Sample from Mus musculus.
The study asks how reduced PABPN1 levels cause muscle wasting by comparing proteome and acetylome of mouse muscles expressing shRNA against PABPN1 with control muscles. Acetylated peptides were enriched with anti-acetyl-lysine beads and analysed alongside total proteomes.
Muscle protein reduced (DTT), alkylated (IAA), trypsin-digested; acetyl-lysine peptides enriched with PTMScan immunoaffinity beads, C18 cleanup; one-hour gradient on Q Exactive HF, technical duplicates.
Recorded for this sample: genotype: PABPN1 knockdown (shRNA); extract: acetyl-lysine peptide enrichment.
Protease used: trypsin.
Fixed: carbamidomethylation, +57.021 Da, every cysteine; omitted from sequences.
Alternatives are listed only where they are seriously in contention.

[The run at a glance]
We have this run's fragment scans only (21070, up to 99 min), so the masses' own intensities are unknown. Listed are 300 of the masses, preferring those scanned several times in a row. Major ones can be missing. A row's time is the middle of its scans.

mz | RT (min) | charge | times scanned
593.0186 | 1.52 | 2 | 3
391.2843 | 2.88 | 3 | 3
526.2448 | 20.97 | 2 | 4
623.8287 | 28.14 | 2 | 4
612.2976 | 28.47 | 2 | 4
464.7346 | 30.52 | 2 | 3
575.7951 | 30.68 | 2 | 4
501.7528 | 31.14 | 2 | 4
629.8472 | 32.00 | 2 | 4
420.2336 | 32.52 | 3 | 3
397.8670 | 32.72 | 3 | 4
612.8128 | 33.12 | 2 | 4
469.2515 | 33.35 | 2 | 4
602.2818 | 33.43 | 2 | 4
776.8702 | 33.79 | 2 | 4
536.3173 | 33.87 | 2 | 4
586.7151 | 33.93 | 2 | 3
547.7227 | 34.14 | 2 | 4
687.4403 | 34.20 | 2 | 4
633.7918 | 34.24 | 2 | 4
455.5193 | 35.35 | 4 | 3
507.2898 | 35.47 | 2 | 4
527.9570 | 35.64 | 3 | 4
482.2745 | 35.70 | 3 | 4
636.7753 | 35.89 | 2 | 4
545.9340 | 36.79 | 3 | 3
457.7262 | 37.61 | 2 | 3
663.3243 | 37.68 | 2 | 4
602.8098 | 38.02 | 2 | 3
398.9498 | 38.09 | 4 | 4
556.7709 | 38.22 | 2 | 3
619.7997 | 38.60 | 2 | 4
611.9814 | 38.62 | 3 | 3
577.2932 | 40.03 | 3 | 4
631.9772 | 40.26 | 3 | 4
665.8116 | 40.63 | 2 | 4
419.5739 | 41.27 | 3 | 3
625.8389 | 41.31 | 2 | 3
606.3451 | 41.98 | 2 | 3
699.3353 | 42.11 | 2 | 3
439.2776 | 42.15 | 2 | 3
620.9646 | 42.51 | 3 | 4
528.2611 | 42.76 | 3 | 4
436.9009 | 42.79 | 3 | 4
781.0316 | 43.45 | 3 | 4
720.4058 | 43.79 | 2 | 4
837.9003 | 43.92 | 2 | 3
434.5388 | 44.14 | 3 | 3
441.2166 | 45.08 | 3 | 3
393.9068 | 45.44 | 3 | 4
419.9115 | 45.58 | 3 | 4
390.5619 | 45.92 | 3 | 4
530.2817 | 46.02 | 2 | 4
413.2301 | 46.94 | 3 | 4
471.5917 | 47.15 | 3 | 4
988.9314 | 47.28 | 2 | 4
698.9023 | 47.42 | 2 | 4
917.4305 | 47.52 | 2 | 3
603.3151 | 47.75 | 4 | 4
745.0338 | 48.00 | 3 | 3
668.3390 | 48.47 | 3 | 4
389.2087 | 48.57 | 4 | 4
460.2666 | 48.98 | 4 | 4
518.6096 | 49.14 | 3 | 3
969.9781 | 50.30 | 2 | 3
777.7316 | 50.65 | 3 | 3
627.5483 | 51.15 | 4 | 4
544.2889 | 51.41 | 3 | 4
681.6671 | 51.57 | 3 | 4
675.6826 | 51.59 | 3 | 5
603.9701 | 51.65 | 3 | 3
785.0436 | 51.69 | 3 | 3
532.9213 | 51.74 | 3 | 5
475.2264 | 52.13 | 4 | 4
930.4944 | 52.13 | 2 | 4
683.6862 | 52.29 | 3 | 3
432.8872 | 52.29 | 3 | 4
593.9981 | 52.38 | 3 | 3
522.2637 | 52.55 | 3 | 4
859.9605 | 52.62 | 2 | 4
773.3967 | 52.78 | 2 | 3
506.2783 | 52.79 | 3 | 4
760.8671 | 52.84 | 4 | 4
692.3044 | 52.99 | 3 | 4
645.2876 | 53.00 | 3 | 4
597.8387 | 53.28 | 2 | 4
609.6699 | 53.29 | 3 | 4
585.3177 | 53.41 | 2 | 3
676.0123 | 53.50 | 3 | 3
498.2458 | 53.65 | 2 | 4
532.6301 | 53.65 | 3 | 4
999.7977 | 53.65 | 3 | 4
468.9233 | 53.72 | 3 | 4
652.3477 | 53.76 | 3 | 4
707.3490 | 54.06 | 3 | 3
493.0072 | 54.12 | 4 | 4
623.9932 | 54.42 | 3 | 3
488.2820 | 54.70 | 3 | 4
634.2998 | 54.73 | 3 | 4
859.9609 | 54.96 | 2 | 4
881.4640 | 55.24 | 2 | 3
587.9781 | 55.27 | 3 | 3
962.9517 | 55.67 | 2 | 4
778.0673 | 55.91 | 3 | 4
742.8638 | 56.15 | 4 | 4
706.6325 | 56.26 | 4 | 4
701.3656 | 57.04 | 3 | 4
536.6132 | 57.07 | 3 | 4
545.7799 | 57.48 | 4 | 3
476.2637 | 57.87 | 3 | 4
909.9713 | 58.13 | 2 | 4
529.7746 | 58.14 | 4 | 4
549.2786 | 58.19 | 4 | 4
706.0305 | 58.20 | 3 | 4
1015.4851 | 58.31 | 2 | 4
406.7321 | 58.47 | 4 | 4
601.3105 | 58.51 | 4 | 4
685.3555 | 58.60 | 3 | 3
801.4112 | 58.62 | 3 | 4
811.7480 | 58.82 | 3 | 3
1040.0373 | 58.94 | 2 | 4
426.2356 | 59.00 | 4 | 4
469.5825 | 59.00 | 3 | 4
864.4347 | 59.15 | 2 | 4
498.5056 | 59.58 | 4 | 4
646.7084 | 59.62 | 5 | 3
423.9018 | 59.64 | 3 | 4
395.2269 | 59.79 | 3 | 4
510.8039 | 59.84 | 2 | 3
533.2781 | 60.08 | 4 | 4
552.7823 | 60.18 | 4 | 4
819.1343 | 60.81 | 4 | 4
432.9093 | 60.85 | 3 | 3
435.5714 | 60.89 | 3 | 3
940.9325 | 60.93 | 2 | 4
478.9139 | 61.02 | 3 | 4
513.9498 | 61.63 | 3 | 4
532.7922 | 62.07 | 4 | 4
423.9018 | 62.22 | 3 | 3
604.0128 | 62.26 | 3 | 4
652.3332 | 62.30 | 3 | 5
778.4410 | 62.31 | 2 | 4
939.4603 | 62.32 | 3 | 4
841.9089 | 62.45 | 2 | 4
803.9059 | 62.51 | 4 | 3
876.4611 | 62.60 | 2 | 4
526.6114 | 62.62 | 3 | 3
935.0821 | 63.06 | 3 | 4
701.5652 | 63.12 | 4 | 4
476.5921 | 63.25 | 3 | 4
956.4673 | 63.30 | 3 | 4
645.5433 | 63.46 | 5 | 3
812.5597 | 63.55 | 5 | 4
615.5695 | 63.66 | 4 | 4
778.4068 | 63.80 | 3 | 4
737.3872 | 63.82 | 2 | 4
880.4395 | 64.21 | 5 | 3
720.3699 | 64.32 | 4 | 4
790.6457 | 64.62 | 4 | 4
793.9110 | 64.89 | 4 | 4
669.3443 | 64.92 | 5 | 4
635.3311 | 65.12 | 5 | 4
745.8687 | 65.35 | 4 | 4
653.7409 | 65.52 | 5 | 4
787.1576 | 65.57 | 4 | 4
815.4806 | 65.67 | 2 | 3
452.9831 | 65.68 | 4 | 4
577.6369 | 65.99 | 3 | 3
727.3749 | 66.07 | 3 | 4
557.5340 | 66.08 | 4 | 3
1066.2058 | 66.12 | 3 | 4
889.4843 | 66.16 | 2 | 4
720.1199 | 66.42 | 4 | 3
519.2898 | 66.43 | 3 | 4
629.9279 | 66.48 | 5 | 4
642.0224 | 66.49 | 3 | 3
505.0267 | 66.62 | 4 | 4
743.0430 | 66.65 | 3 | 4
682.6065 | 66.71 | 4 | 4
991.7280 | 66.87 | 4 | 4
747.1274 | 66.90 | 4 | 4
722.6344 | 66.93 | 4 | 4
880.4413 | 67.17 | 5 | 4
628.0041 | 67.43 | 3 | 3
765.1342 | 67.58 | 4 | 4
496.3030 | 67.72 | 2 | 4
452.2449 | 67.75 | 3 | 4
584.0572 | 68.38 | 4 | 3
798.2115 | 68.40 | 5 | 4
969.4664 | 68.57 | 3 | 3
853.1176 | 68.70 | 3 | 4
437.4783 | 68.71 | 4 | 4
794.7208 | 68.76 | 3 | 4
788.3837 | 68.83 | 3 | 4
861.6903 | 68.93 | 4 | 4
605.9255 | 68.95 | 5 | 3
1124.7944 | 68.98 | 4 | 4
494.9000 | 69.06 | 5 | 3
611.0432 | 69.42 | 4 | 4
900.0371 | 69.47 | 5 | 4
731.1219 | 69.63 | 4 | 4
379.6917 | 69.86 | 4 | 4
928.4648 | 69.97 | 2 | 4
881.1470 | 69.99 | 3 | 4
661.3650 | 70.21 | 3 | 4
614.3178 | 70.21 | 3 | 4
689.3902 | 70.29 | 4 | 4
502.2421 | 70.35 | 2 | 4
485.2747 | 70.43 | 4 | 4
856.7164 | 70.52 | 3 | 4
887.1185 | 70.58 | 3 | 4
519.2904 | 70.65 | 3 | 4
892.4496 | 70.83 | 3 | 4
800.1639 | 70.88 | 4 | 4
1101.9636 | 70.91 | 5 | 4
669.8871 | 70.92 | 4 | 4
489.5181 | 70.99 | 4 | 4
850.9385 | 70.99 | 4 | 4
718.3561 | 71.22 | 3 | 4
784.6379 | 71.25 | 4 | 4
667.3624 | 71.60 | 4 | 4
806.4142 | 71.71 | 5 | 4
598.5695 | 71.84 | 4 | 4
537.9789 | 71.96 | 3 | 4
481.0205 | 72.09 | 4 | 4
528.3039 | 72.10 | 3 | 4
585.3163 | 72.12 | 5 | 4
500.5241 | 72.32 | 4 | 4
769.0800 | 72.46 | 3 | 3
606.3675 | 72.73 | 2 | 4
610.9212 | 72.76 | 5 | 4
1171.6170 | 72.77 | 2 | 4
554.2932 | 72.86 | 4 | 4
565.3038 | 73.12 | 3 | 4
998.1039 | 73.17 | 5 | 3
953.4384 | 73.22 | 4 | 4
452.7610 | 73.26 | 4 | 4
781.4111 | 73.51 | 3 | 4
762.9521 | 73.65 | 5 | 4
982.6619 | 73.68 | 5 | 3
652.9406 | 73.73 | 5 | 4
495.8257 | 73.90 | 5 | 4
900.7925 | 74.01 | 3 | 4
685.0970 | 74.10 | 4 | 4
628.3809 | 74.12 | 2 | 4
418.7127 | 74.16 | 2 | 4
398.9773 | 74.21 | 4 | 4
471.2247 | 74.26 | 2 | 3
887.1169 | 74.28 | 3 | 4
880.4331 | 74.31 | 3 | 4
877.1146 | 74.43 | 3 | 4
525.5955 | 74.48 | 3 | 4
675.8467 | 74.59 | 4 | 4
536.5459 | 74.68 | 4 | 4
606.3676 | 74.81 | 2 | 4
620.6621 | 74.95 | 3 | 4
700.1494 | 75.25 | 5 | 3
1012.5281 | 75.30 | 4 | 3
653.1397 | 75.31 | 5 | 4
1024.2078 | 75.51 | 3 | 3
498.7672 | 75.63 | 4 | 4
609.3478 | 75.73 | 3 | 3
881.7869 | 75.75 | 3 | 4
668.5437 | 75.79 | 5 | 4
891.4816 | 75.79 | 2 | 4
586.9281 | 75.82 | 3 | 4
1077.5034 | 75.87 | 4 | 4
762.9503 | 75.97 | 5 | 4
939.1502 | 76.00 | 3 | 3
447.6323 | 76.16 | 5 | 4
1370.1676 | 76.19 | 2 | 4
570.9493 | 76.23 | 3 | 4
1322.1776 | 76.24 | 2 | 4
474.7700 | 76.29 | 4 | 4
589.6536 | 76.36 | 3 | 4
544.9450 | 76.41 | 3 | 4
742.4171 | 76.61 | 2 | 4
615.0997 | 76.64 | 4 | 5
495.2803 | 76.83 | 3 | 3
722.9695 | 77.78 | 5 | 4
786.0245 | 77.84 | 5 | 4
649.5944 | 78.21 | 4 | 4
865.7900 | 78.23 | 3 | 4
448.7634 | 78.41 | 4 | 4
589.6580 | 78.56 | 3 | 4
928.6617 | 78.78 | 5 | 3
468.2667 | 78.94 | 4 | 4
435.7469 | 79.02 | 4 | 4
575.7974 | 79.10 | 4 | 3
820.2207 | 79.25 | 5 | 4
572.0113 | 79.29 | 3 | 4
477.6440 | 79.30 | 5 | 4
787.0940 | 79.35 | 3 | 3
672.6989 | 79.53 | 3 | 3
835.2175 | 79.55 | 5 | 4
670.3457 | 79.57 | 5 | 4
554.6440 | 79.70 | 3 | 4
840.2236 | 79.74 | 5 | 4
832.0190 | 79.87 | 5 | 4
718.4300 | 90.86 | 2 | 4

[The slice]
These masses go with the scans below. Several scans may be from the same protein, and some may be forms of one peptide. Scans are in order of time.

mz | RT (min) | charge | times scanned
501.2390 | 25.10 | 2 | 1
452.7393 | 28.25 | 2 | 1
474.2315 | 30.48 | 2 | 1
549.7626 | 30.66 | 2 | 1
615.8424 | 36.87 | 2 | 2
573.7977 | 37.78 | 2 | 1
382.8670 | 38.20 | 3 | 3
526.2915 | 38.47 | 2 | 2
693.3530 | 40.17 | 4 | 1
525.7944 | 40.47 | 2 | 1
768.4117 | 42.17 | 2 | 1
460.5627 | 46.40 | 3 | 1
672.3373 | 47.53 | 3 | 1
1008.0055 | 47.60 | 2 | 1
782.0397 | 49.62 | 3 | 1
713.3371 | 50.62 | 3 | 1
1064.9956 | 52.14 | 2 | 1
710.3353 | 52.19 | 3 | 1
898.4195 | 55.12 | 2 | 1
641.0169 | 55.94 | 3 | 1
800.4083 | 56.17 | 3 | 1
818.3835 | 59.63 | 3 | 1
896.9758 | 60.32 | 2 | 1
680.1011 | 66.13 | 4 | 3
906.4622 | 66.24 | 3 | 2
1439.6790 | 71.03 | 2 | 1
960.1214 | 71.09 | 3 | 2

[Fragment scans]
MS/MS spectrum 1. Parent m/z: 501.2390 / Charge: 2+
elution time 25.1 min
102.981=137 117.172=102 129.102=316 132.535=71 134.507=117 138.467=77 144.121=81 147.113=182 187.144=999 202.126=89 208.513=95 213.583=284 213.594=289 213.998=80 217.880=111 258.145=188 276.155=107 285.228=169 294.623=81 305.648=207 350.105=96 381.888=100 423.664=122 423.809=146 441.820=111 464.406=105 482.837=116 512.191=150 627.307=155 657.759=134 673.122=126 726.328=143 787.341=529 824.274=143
Shortlist: {"TICHVDEK": "80%"}
Source protein: Nebulin (Neb, A0A571BF58), if the peptide is right
Peak identities: 187.14 = a(2); 787.34 = y(6); 129.10 = y(1)-H2O; 305.65 = y(5)-NH3^2+; 258.15 = y(2)-H2O; 147.11 = y(1); 627.31 = y(5); 512.19 = int CHVD; 726.33 = b(6); 276.16 = y(2)

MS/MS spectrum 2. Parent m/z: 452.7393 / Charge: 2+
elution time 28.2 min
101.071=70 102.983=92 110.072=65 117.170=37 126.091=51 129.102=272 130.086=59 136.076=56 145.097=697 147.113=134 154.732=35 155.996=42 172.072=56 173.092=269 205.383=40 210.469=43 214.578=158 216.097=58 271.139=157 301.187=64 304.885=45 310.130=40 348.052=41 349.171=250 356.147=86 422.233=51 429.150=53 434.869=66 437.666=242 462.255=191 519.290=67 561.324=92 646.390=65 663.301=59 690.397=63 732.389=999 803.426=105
Shortlist: {"TAGNVLSDK": "99%"}
Source protein: Nebulin (Neb, A0A571BF58)
Peak identities: 732.39 = y(7); 145.10 = a(2); 129.10 = y(1)-H2O; 173.09 = b(2); 349.17 = y(3); 462.26 = y(4); 271.14 = int GNV; 147.11 = y(1); 803.43 = y(8); 561.32 = y(5); 130.09 = y(1)-NH3; 172.07 = int GN

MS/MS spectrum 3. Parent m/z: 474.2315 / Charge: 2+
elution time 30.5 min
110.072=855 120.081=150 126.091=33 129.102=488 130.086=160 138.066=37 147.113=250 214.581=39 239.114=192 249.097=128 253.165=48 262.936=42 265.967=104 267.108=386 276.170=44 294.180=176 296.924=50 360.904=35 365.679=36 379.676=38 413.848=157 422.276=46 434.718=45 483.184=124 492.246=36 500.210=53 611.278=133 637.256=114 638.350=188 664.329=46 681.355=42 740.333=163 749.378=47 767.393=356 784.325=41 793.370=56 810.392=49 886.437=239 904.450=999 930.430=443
Shortlist: {"HESEK[Acetyl]FK at M+1": "40%", "[Acetyl]-HESEKFK at M+1": "20%"}
Localization is not certain.
Source protein: Nebulin (Neb, A0A571BF58), if the peptide is right
Peak identities, assuming the first: 110.07 = H immonium; 129.10 = y(1)-H2O; 267.11 = b(2); 147.11 = y(1); 239.11 = a(2); 294.18 = y(2); 130.09 = y(1)-NH3; 120.08 = F immonium; 249.10 = b(2)-H2O; 483.18 = b(4); 276.17 = y(2)-H2O; 126.09 = K(ac)-NH3 immonium

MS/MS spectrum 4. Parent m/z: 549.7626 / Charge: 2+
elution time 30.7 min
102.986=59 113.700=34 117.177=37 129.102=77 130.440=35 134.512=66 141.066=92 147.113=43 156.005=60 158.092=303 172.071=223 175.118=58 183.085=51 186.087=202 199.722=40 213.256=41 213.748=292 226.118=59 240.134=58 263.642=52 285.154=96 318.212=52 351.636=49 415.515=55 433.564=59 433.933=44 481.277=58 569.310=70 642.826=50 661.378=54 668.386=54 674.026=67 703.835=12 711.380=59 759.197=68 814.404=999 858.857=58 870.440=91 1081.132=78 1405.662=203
Shortlist: {"NASDVMYK[Carbamyl]K": "75%"}
Source protein: Nebulin (Neb, A0A571BF58), if the peptide is right
Peak identities: 158.09 = a(2); 186.09 = b(2); 129.10 = y(1)-H2O; 711.38 = y(5); 481.28 = y(3); 318.21 = y(2); 147.11 = y(1)

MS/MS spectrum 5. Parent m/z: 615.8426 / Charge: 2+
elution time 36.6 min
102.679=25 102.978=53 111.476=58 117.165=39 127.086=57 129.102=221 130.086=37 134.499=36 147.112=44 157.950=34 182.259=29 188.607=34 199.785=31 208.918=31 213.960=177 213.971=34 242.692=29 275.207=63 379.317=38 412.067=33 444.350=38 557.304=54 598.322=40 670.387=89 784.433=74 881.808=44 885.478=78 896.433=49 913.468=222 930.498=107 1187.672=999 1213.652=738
Shortlist: {"RASEILNEK[Acetyl]K at M+1": "99%"}
Source protein: Nebulin (Neb, A0A571BF58)
Peak identities: 913.47 = b(8); 129.10 = y(1)-H2O; 670.39 = b(6); 885.48 = a(8); 784.43 = b(7); 557.30 = b(5); 147.11 = y(1); 130.09 = y(1)-NH3

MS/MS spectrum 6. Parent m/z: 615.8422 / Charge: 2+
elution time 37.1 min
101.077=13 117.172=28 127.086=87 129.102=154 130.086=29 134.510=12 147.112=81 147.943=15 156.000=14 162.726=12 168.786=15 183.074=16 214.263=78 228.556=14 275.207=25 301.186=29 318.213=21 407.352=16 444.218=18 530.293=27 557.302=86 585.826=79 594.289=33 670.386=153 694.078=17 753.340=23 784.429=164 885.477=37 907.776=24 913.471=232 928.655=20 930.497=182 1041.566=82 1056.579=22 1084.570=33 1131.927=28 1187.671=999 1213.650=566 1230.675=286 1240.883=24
Shortlist: {"RASEILNEK[Acetyl]K at M+1": "90%"}
Source protein: Nebulin (Neb, A0A571BF58)
Peak identities: 913.47 = b(8); 784.43 = b(7); 129.10 = y(1)-H2O; 670.39 = b(6); 557.30 = b(5); 147.11 = y(1); 885.48 = a(8); 130.09 = y(1)-NH3; 444.22 = b(4)

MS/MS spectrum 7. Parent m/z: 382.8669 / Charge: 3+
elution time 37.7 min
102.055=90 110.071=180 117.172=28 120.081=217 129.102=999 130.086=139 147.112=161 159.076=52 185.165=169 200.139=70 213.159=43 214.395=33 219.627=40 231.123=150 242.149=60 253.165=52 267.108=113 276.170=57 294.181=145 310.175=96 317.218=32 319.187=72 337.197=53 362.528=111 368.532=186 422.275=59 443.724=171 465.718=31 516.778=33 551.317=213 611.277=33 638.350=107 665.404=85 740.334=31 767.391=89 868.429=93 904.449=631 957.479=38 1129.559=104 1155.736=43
Shortlist: {"AK[Acetyl]HESEKFK at M+1": "90%"}
Source protein: Nebulin (Neb, A0A571BF58)
Peak identities: 129.10 = y(1)-H2O; 904.45 = y(7); 120.08 = F immonium; 551.32 = y(4); 110.07 = H immonium; 443.72 = y(7)-H2O^2+; 147.11 = y(1); 294.18 = y(2); 130.09 = y(1)-NH3; 267.11 = int HE; 638.35 = y(5); 102.06 = E immonium; 767.39 = y(6); 242.15 = b(2); 422.28 = y(3); 276.17 = y(2)-H2O

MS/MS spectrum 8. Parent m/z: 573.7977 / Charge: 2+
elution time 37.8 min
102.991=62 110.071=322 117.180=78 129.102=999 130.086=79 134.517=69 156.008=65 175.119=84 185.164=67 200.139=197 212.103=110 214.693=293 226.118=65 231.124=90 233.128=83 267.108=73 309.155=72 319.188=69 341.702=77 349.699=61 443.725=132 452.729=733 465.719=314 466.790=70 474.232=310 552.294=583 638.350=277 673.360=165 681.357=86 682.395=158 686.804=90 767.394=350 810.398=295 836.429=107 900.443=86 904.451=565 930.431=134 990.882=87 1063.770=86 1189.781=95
Shortlist: {"AK[Carbamyl]HESEKFK": "35%"}
Source protein: Nebulin (Neb, A0A571BF58), if the peptide is right
Peak identities: 129.10 = y(1)-H2O; 452.73 = y(7)^2+; 904.45 = y(7); 767.39 = y(6); 110.07 = H immonium; 638.35 = y(5); 443.73 = y(7)-H2O^2+; 130.09 = y(1)-NH3; 226.12 = b(2)-NH3

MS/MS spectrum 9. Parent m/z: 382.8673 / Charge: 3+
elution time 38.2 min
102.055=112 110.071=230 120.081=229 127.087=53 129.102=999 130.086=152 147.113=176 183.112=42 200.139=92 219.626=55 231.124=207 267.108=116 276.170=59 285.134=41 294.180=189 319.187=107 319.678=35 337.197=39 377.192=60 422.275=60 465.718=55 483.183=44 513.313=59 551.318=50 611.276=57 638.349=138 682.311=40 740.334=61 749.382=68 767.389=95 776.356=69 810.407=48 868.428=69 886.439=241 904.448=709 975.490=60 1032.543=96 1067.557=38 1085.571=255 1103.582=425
Shortlist: unassigned

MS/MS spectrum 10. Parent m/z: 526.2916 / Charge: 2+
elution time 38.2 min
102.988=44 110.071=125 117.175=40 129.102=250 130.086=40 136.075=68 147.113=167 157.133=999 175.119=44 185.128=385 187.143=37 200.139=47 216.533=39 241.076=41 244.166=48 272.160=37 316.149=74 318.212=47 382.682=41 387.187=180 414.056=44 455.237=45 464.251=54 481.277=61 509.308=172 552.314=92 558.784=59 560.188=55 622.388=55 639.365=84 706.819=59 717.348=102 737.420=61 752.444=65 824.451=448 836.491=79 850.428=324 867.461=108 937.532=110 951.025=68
Shortlist: {"ALSDIAYK[Carbamyl]K": "90%"}
Source protein: Nebulin (Neb, A0A571BF58)
Peak identities: 157.13 = a(2); 185.13 = b(2); 850.43 = y(7)-NH3; 129.10 = y(1)-H2O; 387.19 = b(4); 147.11 = y(1); 867.46 = y(7); 552.31 = y(4); 316.15 = int LSD; 136.08 = Y immonium; 481.28 = y(3); 464.25 = y(3)-NH3; 244.17 = a(3); 318.21 = y(2); 130.09 = y(1)-NH3; 272.16 = b(3)

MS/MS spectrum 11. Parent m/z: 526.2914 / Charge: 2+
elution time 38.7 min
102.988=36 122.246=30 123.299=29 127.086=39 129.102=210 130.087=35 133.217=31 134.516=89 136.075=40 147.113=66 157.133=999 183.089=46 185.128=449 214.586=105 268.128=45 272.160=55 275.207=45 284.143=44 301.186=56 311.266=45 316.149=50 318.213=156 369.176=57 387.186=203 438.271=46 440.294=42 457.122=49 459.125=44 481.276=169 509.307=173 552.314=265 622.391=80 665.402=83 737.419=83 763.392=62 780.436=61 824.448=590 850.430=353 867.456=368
The same precursor as scan 10 and at about the same time. The peaks in common include scan 10's b(2), b(3), b(4), y(1), y(2), y(3), y(4) and y(7).
Shortlist: {"ALSDIAYK[Carbamyl]K": "90%"}
Source protein: Nebulin (Neb, A0A571BF58)
Peak identities: 157.13 = a(2); 185.13 = b(2); 867.46 = y(7); 850.43 = y(7)-NH3; 552.31 = y(4); 129.10 = y(1)-H2O; 387.19 = b(4); 481.28 = y(3); 318.21 = y(2); 665.40 = y(5); 147.11 = y(1); 763.39 = y(6)-NH3; 369.18 = b(4)-H2O; 301.19 = y(2)-NH3; 272.16 = b(3); 316.15 = int LSD; 136.08 = Y immonium; 130.09 = y(1)-NH3

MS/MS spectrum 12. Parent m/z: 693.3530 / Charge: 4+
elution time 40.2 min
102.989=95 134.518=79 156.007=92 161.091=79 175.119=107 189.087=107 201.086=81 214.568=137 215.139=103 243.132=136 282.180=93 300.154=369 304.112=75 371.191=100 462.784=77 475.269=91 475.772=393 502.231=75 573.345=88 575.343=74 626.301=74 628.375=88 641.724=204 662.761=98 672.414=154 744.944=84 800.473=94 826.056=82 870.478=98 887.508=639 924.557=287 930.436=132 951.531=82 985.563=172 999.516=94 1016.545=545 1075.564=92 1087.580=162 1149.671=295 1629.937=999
Shortlist: {"TSDYGQSETATPALAQPQPAKPVERK": "90%"}
Source protein: Nebulin (Neb, A0A571BF58)
Peak identities: 1629.94 = y(15); 1149.67 = y(10); 924.56 = y(8); 189.09 = b(2); 371.19 = int TATP; 282.18 = int PAL; 628.38 = y(5); 161.09 = a(2); 462.78 = y(8)^2+; 304.11 = b(3); 575.34 = y(10)^2+

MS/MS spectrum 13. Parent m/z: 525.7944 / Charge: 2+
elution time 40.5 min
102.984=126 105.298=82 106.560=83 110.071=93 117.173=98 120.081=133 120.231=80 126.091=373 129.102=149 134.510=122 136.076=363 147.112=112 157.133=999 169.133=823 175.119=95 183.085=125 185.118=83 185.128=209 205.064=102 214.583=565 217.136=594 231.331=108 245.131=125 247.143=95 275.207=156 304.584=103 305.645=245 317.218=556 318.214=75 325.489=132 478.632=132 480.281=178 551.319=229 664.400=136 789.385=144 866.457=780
Relative to scan 11, the neutral mass is about 0.99 Da lighter. Recurring here: scan 11's b(2) and y(1). Shifted by that mass: that scan's y(2) to 317.22, y(3) to 480.28, y(4) to 551.32, y(5) to 664.40, y(7) to 866.46.
Shortlist: {"ALSDIAYK[Acetyl]K": "99%"}
Source protein: Nebulin (Neb, A0A571BF58)
Peak identities: 157.13 = a(2); 866.46 = y(7); 317.22 = y(2); 126.09 = K(ac)-NH3 immonium; 136.08 = Y immonium; 551.32 = y(4); 185.13 = b(2); 480.28 = y(3); 129.10 = y(1)-H2O; 664.40 = y(5); 147.11 = y(1)

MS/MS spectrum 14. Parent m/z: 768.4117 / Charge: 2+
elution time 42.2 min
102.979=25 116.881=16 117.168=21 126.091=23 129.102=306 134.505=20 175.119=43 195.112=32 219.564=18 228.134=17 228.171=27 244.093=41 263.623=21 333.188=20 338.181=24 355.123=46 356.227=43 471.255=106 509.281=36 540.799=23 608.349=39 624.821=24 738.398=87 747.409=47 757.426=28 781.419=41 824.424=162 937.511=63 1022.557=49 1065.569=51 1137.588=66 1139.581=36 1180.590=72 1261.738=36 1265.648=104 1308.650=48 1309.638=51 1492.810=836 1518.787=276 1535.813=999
Shortlist: {"KVQDQLSEVK[Carbamyl]YR": "90%"}
Source protein: Nebulin (Neb, A0A571BF58)
Peak identities: 1535.81 = prec; 824.42 = y(6); 471.26 = b(4); 1180.59 = y(9); 937.51 = y(7); 1065.57 = y(8); 1308.65 = y(10); 175.12 = y(1); 356.23 = b(3); 781.42 = b(7)-H2O; 608.35 = y(4); 509.28 = y(3); 228.17 = b(2); 338.18 = y(2)

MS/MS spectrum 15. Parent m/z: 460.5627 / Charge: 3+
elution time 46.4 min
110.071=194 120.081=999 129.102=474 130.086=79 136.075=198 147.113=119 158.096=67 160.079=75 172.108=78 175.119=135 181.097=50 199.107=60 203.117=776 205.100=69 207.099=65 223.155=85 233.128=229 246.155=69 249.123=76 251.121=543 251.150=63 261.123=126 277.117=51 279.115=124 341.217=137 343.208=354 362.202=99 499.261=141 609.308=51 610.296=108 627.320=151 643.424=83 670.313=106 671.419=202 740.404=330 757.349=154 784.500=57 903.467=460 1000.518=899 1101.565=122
Shortlist: {"FMTPYIQHSQK": "99%"}
Source protein: Nebulin (Neb, A0A571BF58)
Peak identities: 120.08 = F immonium; 1000.52 = y(8); 251.12 = a(2); 129.10 = y(1)-H2O; 903.47 = y(7); 740.40 = y(6); 233.13 = int PY-CO; 136.08 = Y immonium; 110.07 = H immonium; 627.32 = y(5); 499.26 = y(4); 261.12 = int PY; 279.12 = b(2); 1101.57 = y(9); 147.11 = y(1); 610.30 = y(5)-NH3; 362.20 = y(3); 130.09 = y(1)-NH3; 199.11 = int TP; 609.31 = y(5)-H2O; 181.10 = int TP-H2O

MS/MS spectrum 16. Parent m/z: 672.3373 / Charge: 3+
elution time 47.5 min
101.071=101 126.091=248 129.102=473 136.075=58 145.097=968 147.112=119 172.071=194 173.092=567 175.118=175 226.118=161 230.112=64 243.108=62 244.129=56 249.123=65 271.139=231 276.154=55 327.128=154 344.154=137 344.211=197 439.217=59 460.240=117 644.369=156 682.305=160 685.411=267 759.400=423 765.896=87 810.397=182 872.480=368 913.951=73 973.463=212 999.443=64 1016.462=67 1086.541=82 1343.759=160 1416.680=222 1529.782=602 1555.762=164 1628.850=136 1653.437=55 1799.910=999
Shortlist: {"TAGNVLSDK[Acetyl]LYKENYEK at M+1": "90%", "TAGN[Deamidated]VLSDK[Acetyl]LYKENYEK": "10%"}
The extra dalton could be deamidation or an isotope peak.
Source protein: Nebulin (Neb, A0A571BF58)
Peak identities, assuming the first: 145.10 = a(2); 173.09 = b(2); 129.10 = y(1)-H2O; 126.09 = K(ac)-NH3 immonium; 271.14 = int GNV; 973.46 = y(7); 810.40 = y(6); 682.31 = y(5); 327.13 = b(4)-NH3; 344.15 = b(4); 147.11 = y(1); 1086.54 = y(8); 230.11 = b(3); 243.11 = int AGN; 439.22 = y(3); 136.08 = Y immonium; 276.15 = y(2)

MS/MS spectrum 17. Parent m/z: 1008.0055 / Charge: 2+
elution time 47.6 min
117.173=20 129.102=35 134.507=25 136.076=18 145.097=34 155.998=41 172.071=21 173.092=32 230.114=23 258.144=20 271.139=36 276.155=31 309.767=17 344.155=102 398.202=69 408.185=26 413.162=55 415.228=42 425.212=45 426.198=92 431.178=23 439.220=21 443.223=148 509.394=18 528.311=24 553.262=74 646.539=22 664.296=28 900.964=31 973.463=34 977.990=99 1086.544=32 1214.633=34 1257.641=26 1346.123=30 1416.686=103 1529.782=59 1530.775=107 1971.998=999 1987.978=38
Shortlist: {"TAGNVLSDK[Acetyl]LYKENYEK at M+1": "99%"}
Source protein: Nebulin (Neb, A0A571BF58)
Peak identities: 443.22 = b(5); 344.16 = b(4); 426.20 = b(5)-NH3; 553.26 = y(4); 425.21 = b(5)-H2O; 415.23 = a(5); 271.14 = int GNV; 129.10 = y(1)-H2O; 145.10 = a(2); 973.46 = y(7); 173.09 = b(2); 1086.54 = y(8); 276.16 = y(2); 664.30 = y(5)-H2O; 230.11 = b(3); 439.22 = y(3); 258.14 = y(2)-H2O; 136.08 = Y immonium

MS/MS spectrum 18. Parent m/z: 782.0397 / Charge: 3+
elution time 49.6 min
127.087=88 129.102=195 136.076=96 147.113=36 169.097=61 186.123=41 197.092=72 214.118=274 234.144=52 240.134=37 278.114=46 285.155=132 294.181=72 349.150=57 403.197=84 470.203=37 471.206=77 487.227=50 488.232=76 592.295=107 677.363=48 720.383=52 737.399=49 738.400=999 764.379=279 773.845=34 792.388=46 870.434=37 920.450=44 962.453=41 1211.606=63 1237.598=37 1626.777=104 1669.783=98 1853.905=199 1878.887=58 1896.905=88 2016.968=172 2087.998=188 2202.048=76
Shortlist: not identified

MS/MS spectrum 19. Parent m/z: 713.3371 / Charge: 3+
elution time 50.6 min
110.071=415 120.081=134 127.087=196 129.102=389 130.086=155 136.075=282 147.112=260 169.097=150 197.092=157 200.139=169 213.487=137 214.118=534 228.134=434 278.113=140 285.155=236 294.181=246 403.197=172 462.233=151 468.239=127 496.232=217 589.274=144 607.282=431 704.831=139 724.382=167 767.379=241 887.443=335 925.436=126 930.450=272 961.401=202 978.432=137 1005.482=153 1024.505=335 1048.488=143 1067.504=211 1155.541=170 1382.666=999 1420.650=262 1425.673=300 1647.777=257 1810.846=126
Shortlist: {"VNAYNLSDNVYK[Acetyl]HDWEK at M+1": "75%"}
Source protein: Nebulin (Neb, A0A571BF58), if the peptide is right
Peak identities: 214.12 = b(2); 110.07 = H immonium; 129.10 = y(1)-H2O; 136.08 = Y immonium; 147.11 = y(1); 285.16 = b(3); 197.09 = b(2)-NH3; 130.09 = y(1)-NH3; 462.23 = y(3)

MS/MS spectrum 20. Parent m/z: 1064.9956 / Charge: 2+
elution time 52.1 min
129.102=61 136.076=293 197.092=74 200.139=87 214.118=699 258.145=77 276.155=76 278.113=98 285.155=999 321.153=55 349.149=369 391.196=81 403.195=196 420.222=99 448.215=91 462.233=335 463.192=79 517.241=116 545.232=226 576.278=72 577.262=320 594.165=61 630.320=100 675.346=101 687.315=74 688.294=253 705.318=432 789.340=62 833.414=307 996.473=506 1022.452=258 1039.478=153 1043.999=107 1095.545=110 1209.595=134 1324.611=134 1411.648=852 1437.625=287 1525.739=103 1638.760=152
Shortlist: {"VNAYNLSDN[Deamidated]VYK[Acetyl]QDWEK": "45%", "VNAYNLSDNVYK[Acetyl]QDWEK at M+1": "35%"}
The extra dalton could be deamidation or an isotope peak.
Source protein: Nebulin (Neb, A0A571BF58), if the peptide is right
Peak identities, assuming the first: 285.16 = b(3); 214.12 = b(2); 705.32 = y(5); 349.15 = int NAY; 462.23 = y(3); 577.26 = y(4); 136.08 = Y immonium; 1437.63 = y(11)-NH3; 688.29 = y(5)-NH3; 545.23 = b(5)-NH3; 675.35 = b(6); 420.22 = a(4); 278.11 = int YN; 448.22 = b(4); 391.20 = int YNL; 463.19 = int NAYN; 258.15 = y(2)-H2O; 276.16 = y(2); 197.09 = b(2)-NH3; 687.32 = y(5)-H2O; 129.10 = y(1)-H2O

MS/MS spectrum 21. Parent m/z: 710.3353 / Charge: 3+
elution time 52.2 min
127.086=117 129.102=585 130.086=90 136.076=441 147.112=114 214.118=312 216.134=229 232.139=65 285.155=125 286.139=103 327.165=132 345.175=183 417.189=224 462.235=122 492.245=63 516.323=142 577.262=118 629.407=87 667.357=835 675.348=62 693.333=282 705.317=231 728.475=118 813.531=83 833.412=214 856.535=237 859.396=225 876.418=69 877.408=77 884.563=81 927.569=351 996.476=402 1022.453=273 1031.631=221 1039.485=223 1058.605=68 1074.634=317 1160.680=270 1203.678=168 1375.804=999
Shortlist: {"VNAYNLSDNVYK[Acetyl]QDWEK at M+1": "90%", "VNAYNLSDNVYK[Acetyl]Q[Deamidated]DWEK": "5%"}
The extra dalton could be deamidation or an isotope peak.
Source protein: Nebulin (Neb, A0A571BF58)
Peak identities, assuming the first: 129.10 = y(1)-H2O; 136.08 = Y immonium; 214.12 = b(2); 705.32 = y(5); 859.40 = b(8)-H2O; 285.16 = b(3); 462.24 = y(3); 577.26 = y(4); 147.11 = y(1); 130.09 = y(1)-NH3; 877.41 = b(8); 675.35 = b(6)

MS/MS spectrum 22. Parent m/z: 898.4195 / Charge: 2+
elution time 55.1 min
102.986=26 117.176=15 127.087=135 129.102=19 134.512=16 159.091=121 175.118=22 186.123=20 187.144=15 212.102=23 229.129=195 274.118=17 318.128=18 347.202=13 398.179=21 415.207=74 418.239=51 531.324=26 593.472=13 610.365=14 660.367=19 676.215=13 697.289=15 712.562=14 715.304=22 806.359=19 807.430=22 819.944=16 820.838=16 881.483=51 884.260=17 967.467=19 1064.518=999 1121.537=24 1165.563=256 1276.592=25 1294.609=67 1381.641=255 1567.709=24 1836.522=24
Shortlist: {"GK[Acetyl]WSETPCFEIATAR at M+1": "90%"}
Source protein: Nebulin (Neb, A0A571BF58)
Peak identities: 1064.52 = y(9); 1165.56 = y(10); 1381.64 = y(12); 229.13 = y(2)-NH3; 159.09 = W immonium; 1294.61 = y(11); 418.24 = y(4); 531.32 = y(5); 1276.59 = y(11)-H2O; 1567.71 = y(13); 807.43 = y(7); 175.12 = y(1); 967.47 = y(8); 660.37 = y(6); 318.13 = int SET; 274.12 = int WS; 347.20 = y(3)

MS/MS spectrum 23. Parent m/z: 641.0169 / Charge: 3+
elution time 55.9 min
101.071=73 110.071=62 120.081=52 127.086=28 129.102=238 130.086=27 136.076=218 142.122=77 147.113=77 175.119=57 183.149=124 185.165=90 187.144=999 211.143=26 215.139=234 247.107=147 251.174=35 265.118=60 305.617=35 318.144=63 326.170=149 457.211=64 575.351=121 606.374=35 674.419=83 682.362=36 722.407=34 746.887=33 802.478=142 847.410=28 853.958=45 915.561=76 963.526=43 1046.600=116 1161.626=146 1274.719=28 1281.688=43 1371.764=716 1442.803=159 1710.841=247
Shortlist: {"TIYTAPLDMIQVTQAKK": "99%"}
Source protein: Nebulin (Neb, A0A571BF58)
Peak identities: 187.14 = a(2); 1371.76 = y(12); 129.10 = y(1)-H2O; 215.14 = b(2); 136.08 = Y immonium; 1442.80 = y(13); 326.17 = int PLD; 247.11 = int YT-H2O; 1161.63 = y(10); 802.48 = y(7); 183.15 = int PL-CO; 575.35 = y(5); 1046.60 = y(9); 674.42 = y(6); 147.11 = y(1); 915.56 = y(8); 101.07 = Q immonium; 457.21 = int PLDM; 265.12 = int YT; 853.96 = y(15)^2+; 1274.72 = y(11); 130.09 = y(1)-NH3; 211.14 = int PL

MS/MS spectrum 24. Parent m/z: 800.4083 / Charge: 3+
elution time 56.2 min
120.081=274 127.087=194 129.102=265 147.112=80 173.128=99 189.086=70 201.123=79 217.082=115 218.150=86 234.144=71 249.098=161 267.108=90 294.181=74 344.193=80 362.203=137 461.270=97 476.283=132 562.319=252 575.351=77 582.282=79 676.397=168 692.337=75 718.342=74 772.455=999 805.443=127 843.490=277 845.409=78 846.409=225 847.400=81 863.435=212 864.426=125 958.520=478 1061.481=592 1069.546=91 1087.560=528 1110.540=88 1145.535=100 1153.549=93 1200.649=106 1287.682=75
Shortlist: {"Q[Deamidated]HPDTLK[Acetyl]FTSIEDAPITVQSK at M+1": "90%"}
Source protein: Nebulin (Neb, A0A571BF58)
Peak identities: 772.46 = y(7); 1087.56 = y(10); 958.52 = y(9); 843.49 = y(8); 120.08 = F immonium; 129.10 = y(1)-H2O; 562.32 = y(5); 846.41 = b(7)-H2O iso1; 249.10 = b(2)-H2O; 362.20 = y(3); 217.08 = int DT; 1200.65 = y(11); 173.13 = int SI-CO; 461.27 = y(4); 1069.55 = y(10)-H2O; 267.11 = b(2); 147.11 = y(1); 344.19 = y(3)-H2O; 201.12 = int SI; 845.41 = b(7)-H2O; 1287.68 = y(12); 234.14 = y(2); 189.09 = int TS

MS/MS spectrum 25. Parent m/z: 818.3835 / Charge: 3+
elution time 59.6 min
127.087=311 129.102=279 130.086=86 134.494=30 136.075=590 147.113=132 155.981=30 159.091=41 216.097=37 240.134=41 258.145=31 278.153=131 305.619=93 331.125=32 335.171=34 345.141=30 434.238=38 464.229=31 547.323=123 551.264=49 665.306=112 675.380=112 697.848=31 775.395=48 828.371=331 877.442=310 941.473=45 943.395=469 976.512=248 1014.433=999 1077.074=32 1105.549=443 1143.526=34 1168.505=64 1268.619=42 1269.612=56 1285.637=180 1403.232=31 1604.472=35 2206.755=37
Shortlist: {"KAYALQSDVEYK[Acetyl]ADYNSWMK at M+1": "99%"}
Source protein: Nebulin (Neb, A0A571BF58)
Peak identities: 1014.43 = y(8); 136.08 = Y immonium; 943.40 = y(7); 1105.55 = b(10); 828.37 = y(6); 877.44 = b(8); 129.10 = y(1)-H2O; 976.51 = b(9); 147.11 = y(1); 278.15 = y(2); 547.32 = b(5); 665.31 = y(5); 675.38 = b(6); 130.09 = y(1)-NH3; 1269.61 = b(11) iso1; 551.26 = y(4); 1268.62 = b(11); 159.09 = W immonium; 434.24 = b(4); 216.10 = int QS; 331.13 = int QSD; 464.23 = y(3)

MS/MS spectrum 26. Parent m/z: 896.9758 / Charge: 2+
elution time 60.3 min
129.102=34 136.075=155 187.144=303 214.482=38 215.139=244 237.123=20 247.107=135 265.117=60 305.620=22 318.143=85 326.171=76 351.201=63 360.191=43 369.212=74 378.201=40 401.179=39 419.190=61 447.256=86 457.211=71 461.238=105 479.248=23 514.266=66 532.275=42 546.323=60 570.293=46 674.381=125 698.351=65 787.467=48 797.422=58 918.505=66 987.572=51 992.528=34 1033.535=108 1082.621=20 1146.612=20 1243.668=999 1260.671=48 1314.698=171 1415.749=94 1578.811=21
Compared with scan 23, this peptide measures about 128.09 Da lighter. Recurring here: scan 23's b(2). Shifted by that mass: that scan's y(5) to 447.26 (y(4) here), y(6) to 546.32 (y(5) here), y(7) to 674.38 (y(6) here), y(8) to 787.47 (y(7) here), y(9) to 918.51 (y(8) here).
Shortlist: {"TIYTAPLDMIQVTQAK": "99%"}
Source protein: Nebulin (Neb, A0A571BF58)
Peak identities: 1243.67 = y(11); 187.14 = a(2); 215.14 = b(2); 1314.70 = y(12); 136.08 = Y immonium; 247.11 = int YT-H2O; 674.38 = y(6); 1033.54 = y(9); 461.24 = b(4)-H2O; 1415.75 = y(13); 447.26 = y(4); 326.17 = int PLD; 457.21 = int PLDM; 918.51 = y(8); 698.35 = int PLDMIQ; 265.12 = int YT; 546.32 = y(5); 787.47 = y(7); 570.29 = int PLDMI; 360.19 = b(3)-H2O; 532.28 = b(5)-H2O; 378.20 = b(3); 129.10 = y(1)-H2O; 479.25 = b(4); 1578.81 = y(14); 1146.61 = y(10); 237.12 = int YT-CO

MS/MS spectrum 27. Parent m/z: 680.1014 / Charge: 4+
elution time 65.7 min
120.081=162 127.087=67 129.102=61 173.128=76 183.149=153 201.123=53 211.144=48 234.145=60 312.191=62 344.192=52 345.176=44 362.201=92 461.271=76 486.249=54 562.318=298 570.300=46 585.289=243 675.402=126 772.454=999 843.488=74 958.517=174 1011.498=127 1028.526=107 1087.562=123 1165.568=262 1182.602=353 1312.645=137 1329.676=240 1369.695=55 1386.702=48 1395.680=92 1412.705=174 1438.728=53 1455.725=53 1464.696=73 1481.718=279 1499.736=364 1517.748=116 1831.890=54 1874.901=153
Shortlist: {"YRQHPDTLK[Carbamyl]FTSIEDAPITVQSK": "90%"}
Source protein: Nebulin (Neb, A0A571BF58)
Peak identities: 772.45 = y(7); 1499.74 = b(12)-H2O; 1182.60 = b(9); 562.32 = y(5); 1165.57 = b(9)-NH3; 585.29 = b(4); 1329.68 = b(10); 1412.71 = b(11)-H2O; 958.52 = y(9); 120.08 = F immonium; 183.15 = int PI-CO; 1874.90 = b(15); 1312.65 = b(10)-NH3; 1011.50 = b(8); 675.40 = y(6); 1087.56 = y(10); 1517.75 = b(12); 362.20 = y(3); 461.27 = y(4); 173.13 = int SI-CO; 843.49 = y(8); 312.19 = int PIT; 129.10 = y(1)-H2O; 234.15 = y(2); 201.12 = int SI; 344.19 = y(3)-H2O; 211.14 = int PI; 345.18 = y(3)-NH3

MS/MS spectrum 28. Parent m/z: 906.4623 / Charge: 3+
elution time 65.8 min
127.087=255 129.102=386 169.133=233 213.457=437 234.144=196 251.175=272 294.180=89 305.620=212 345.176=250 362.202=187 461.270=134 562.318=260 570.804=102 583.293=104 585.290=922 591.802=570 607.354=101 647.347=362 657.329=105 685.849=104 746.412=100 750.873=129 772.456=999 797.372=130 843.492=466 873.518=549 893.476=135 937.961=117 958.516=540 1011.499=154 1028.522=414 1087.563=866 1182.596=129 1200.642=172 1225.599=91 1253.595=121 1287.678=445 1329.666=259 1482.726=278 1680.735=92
The same neutral mass as scan 27, in a different charge state and at about the same time. Recurring here: that scan's y(2), y(3), y(4), y(5), y(7), y(8), y(9) and y(10).
Shortlist: {"YRQHPDTLK[Carbamyl]FTSIEDAPITVQSK": "90%"}
Source protein: Nebulin (Neb, A0A571BF58)
Peak identities: 772.46 = y(7); 585.29 = b(4); 1087.56 = y(10); 591.80 = b(9)^2+; 958.52 = y(9); 843.49 = y(8); 1287.68 = y(12); 129.10 = y(1)-H2O; 562.32 = y(5); 1329.67 = b(10); 345.18 = y(3)-NH3; 234.14 = y(2); 362.20 = y(3); 1200.64 = y(11); 1011.50 = b(8); 461.27 = y(4); 797.37 = b(6); 1182.60 = b(9); 937.96 = b(15)^2+; 583.29 = b(9)-NH3^2+

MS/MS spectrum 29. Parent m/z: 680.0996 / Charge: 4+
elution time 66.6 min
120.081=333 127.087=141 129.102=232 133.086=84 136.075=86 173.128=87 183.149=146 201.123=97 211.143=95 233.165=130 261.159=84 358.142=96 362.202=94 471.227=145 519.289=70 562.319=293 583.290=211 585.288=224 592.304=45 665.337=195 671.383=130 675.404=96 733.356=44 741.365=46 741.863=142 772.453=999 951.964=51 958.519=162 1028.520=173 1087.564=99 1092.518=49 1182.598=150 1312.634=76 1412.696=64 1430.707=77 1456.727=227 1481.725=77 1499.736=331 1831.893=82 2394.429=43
Shortlist: {"YRQHPDTLK[Carbamyl]FTSIEDAPITVQSK": "40%"}
Source protein: Nebulin (Neb, A0A571BF58), if the peptide is right
Peak identities: 772.45 = y(7); 120.08 = F immonium; 1499.74 = b(12)-H2O; 562.32 = y(5); 129.10 = y(1)-H2O; 585.29 = b(4); 583.29 = b(9)-NH3^2+; 665.34 = b(10)^2+; 958.52 = y(9); 1182.60 = b(9); 183.15 = int PI-CO; 1087.56 = y(10); 201.12 = int SI; 675.40 = y(6); 211.14 = int PI; 362.20 = y(3); 173.13 = int SI-CO; 136.08 = Y immonium; 1430.71 = b(11); 1312.63 = b(10)-NH3; 1412.70 = b(11)-H2O

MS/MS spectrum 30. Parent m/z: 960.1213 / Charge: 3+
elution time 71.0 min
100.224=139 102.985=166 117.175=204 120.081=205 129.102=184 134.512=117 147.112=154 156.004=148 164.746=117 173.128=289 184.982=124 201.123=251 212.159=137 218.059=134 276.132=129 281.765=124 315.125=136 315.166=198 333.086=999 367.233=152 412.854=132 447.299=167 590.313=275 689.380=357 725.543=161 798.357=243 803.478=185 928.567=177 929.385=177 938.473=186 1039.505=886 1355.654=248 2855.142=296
Shortlist: {"SINYCETPK[Acetyl]FQLDTVLQNFSSDTK at M+1": "55%"}
Source protein: Nebulin (Neb, A0A571BF58), if the peptide is right
Peak identities: 1039.51 = y(9); 173.13 = a(2); 201.12 = b(2); 798.36 = y(7); 120.08 = F immonium; 315.17 = b(3); 129.10 = y(1)-H2O; 147.11 = y(1)

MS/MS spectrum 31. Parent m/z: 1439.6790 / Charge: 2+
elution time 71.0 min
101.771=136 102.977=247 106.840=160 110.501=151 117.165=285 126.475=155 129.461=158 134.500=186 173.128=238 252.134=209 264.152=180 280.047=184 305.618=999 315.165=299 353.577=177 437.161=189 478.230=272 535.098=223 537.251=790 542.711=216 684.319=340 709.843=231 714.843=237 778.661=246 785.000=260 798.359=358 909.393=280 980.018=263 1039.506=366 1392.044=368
Shortlist: {"SINYCETPK[Acetyl]FQLDTVLQNFSSDTK at M+1": "90%"}
Source protein: Nebulin (Neb, A0A571BF58)
Peak identities: 537.25 = y(5); 1039.51 = y(9); 798.36 = y(7); 684.32 = y(6); 315.17 = b(3); 909.39 = y(8)-NH3; 478.23 = b(4); 173.13 = a(2)

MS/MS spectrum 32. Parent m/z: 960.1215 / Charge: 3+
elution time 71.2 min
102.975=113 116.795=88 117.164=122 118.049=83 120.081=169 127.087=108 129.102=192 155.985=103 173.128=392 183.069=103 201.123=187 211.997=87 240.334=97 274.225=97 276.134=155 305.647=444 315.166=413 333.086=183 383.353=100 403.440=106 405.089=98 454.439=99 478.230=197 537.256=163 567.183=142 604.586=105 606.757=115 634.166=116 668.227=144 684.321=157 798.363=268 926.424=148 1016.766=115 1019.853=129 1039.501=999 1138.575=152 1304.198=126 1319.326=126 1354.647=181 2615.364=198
Shortlist: {"SINYCETPK[Acetyl]FQLDTVLQNFSSDTK at M+1": "85%"}
Source protein: Nebulin (Neb, A0A571BF58)
Peak identities: 1039.50 = y(9); 315.17 = b(3); 173.13 = a(2); 798.36 = y(7); 478.23 = b(4); 129.10 = y(1)-H2O; 201.12 = b(2); 1354.65 = y(12); 120.08 = F immonium; 537.26 = y(5); 684.32 = y(6); 276.13 = int FQ; 1138.58 = y(10); 926.42 = y(8); 567.18 = int NYCE

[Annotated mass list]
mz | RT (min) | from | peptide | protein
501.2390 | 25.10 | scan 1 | TICHVDEK (uncertain) | Neb, if the peptide is right
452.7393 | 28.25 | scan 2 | TAGNVLSDK | Neb
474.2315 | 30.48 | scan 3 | HESEK[Acetyl]FK at M+1 (only a guess) | Neb, if the peptide is right
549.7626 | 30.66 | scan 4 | NASDVMYK[Carbamyl]K (uncertain) | Neb, if the peptide is right
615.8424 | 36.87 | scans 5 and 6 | RASEILNEK[Acetyl]K at M+1 | Neb
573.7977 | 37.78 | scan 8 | AK[Carbamyl]HESEKFK (only a guess) | Neb, if the peptide is right
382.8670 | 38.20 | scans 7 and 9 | AK[Acetyl]HESEKFK at M+1 | Neb
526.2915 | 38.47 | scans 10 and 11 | ALSDIAYK[Carbamyl]K | Neb
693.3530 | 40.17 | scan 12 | TSDYGQSETATPALAQPQPAKPVERK | Neb
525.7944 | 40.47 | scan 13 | ALSDIAYK[Acetyl]K | Neb
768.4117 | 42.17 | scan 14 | KVQDQLSEVK[Carbamyl]YR | Neb
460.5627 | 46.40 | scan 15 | FMTPYIQHSQK | Neb
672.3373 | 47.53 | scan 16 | TAGNVLSDK[Acetyl]LYKENYEK at M+1 | Neb
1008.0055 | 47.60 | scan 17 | TAGNVLSDK[Acetyl]LYKENYEK at M+1 | Neb
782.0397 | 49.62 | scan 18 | unlabelled | -
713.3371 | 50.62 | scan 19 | VNAYNLSDNVYK[Acetyl]HDWEK at M+1 (uncertain) | Neb, if the peptide is right
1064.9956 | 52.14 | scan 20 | VNAYNLSDN[Deamidated]VYK[Acetyl]QDWEK (only a guess) | Neb, if the peptide is right
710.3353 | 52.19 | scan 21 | VNAYNLSDNVYK[Acetyl]QDWEK at M+1 | Neb
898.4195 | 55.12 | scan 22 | GK[Acetyl]WSETPCFEIATAR at M+1 | Neb
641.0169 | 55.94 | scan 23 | TIYTAPLDMIQVTQAKK | Neb
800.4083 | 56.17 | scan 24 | Q[Deamidated]HPDTLK[Acetyl]FTSIEDAPITVQSK at M+1 | Neb
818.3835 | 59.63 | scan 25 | KAYALQSDVEYK[Acetyl]ADYNSWMK at M+1 | Neb
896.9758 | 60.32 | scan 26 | TIYTAPLDMIQVTQAK | Neb
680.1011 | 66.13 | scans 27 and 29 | YRQHPDTLK[Carbamyl]FTSIEDAPITVQSK | Neb
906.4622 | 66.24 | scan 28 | YRQHPDTLK[Carbamyl]FTSIEDAPITVQSK | Neb
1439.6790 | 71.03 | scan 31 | SINYCETPK[Acetyl]FQLDTVLQNFSSDTK at M+1 | Neb
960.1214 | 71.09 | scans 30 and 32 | SINYCETPK[Acetyl]FQLDTVLQNFSSDTK at M+1 | Neb

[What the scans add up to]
- Scans 2, 5, 6, 7, 10, 11, 12, 13, 14, 15, 16, 17, 21, 22, 23, 24, 25, 26, 27, 28, 31 and 32: 16 peptides of Nebulin (Neb, A0A571BF58). These scans cover residues 39-64, 76-86, 122-133, 231-239, 282-296, 372-388, 393-416, 523-531, 546-562, 886-902, 933-952 and 969-1001 of its 7523 residues. Scans 1, 3, 4, 8, 19, 20, 29 and 30 may belong here too.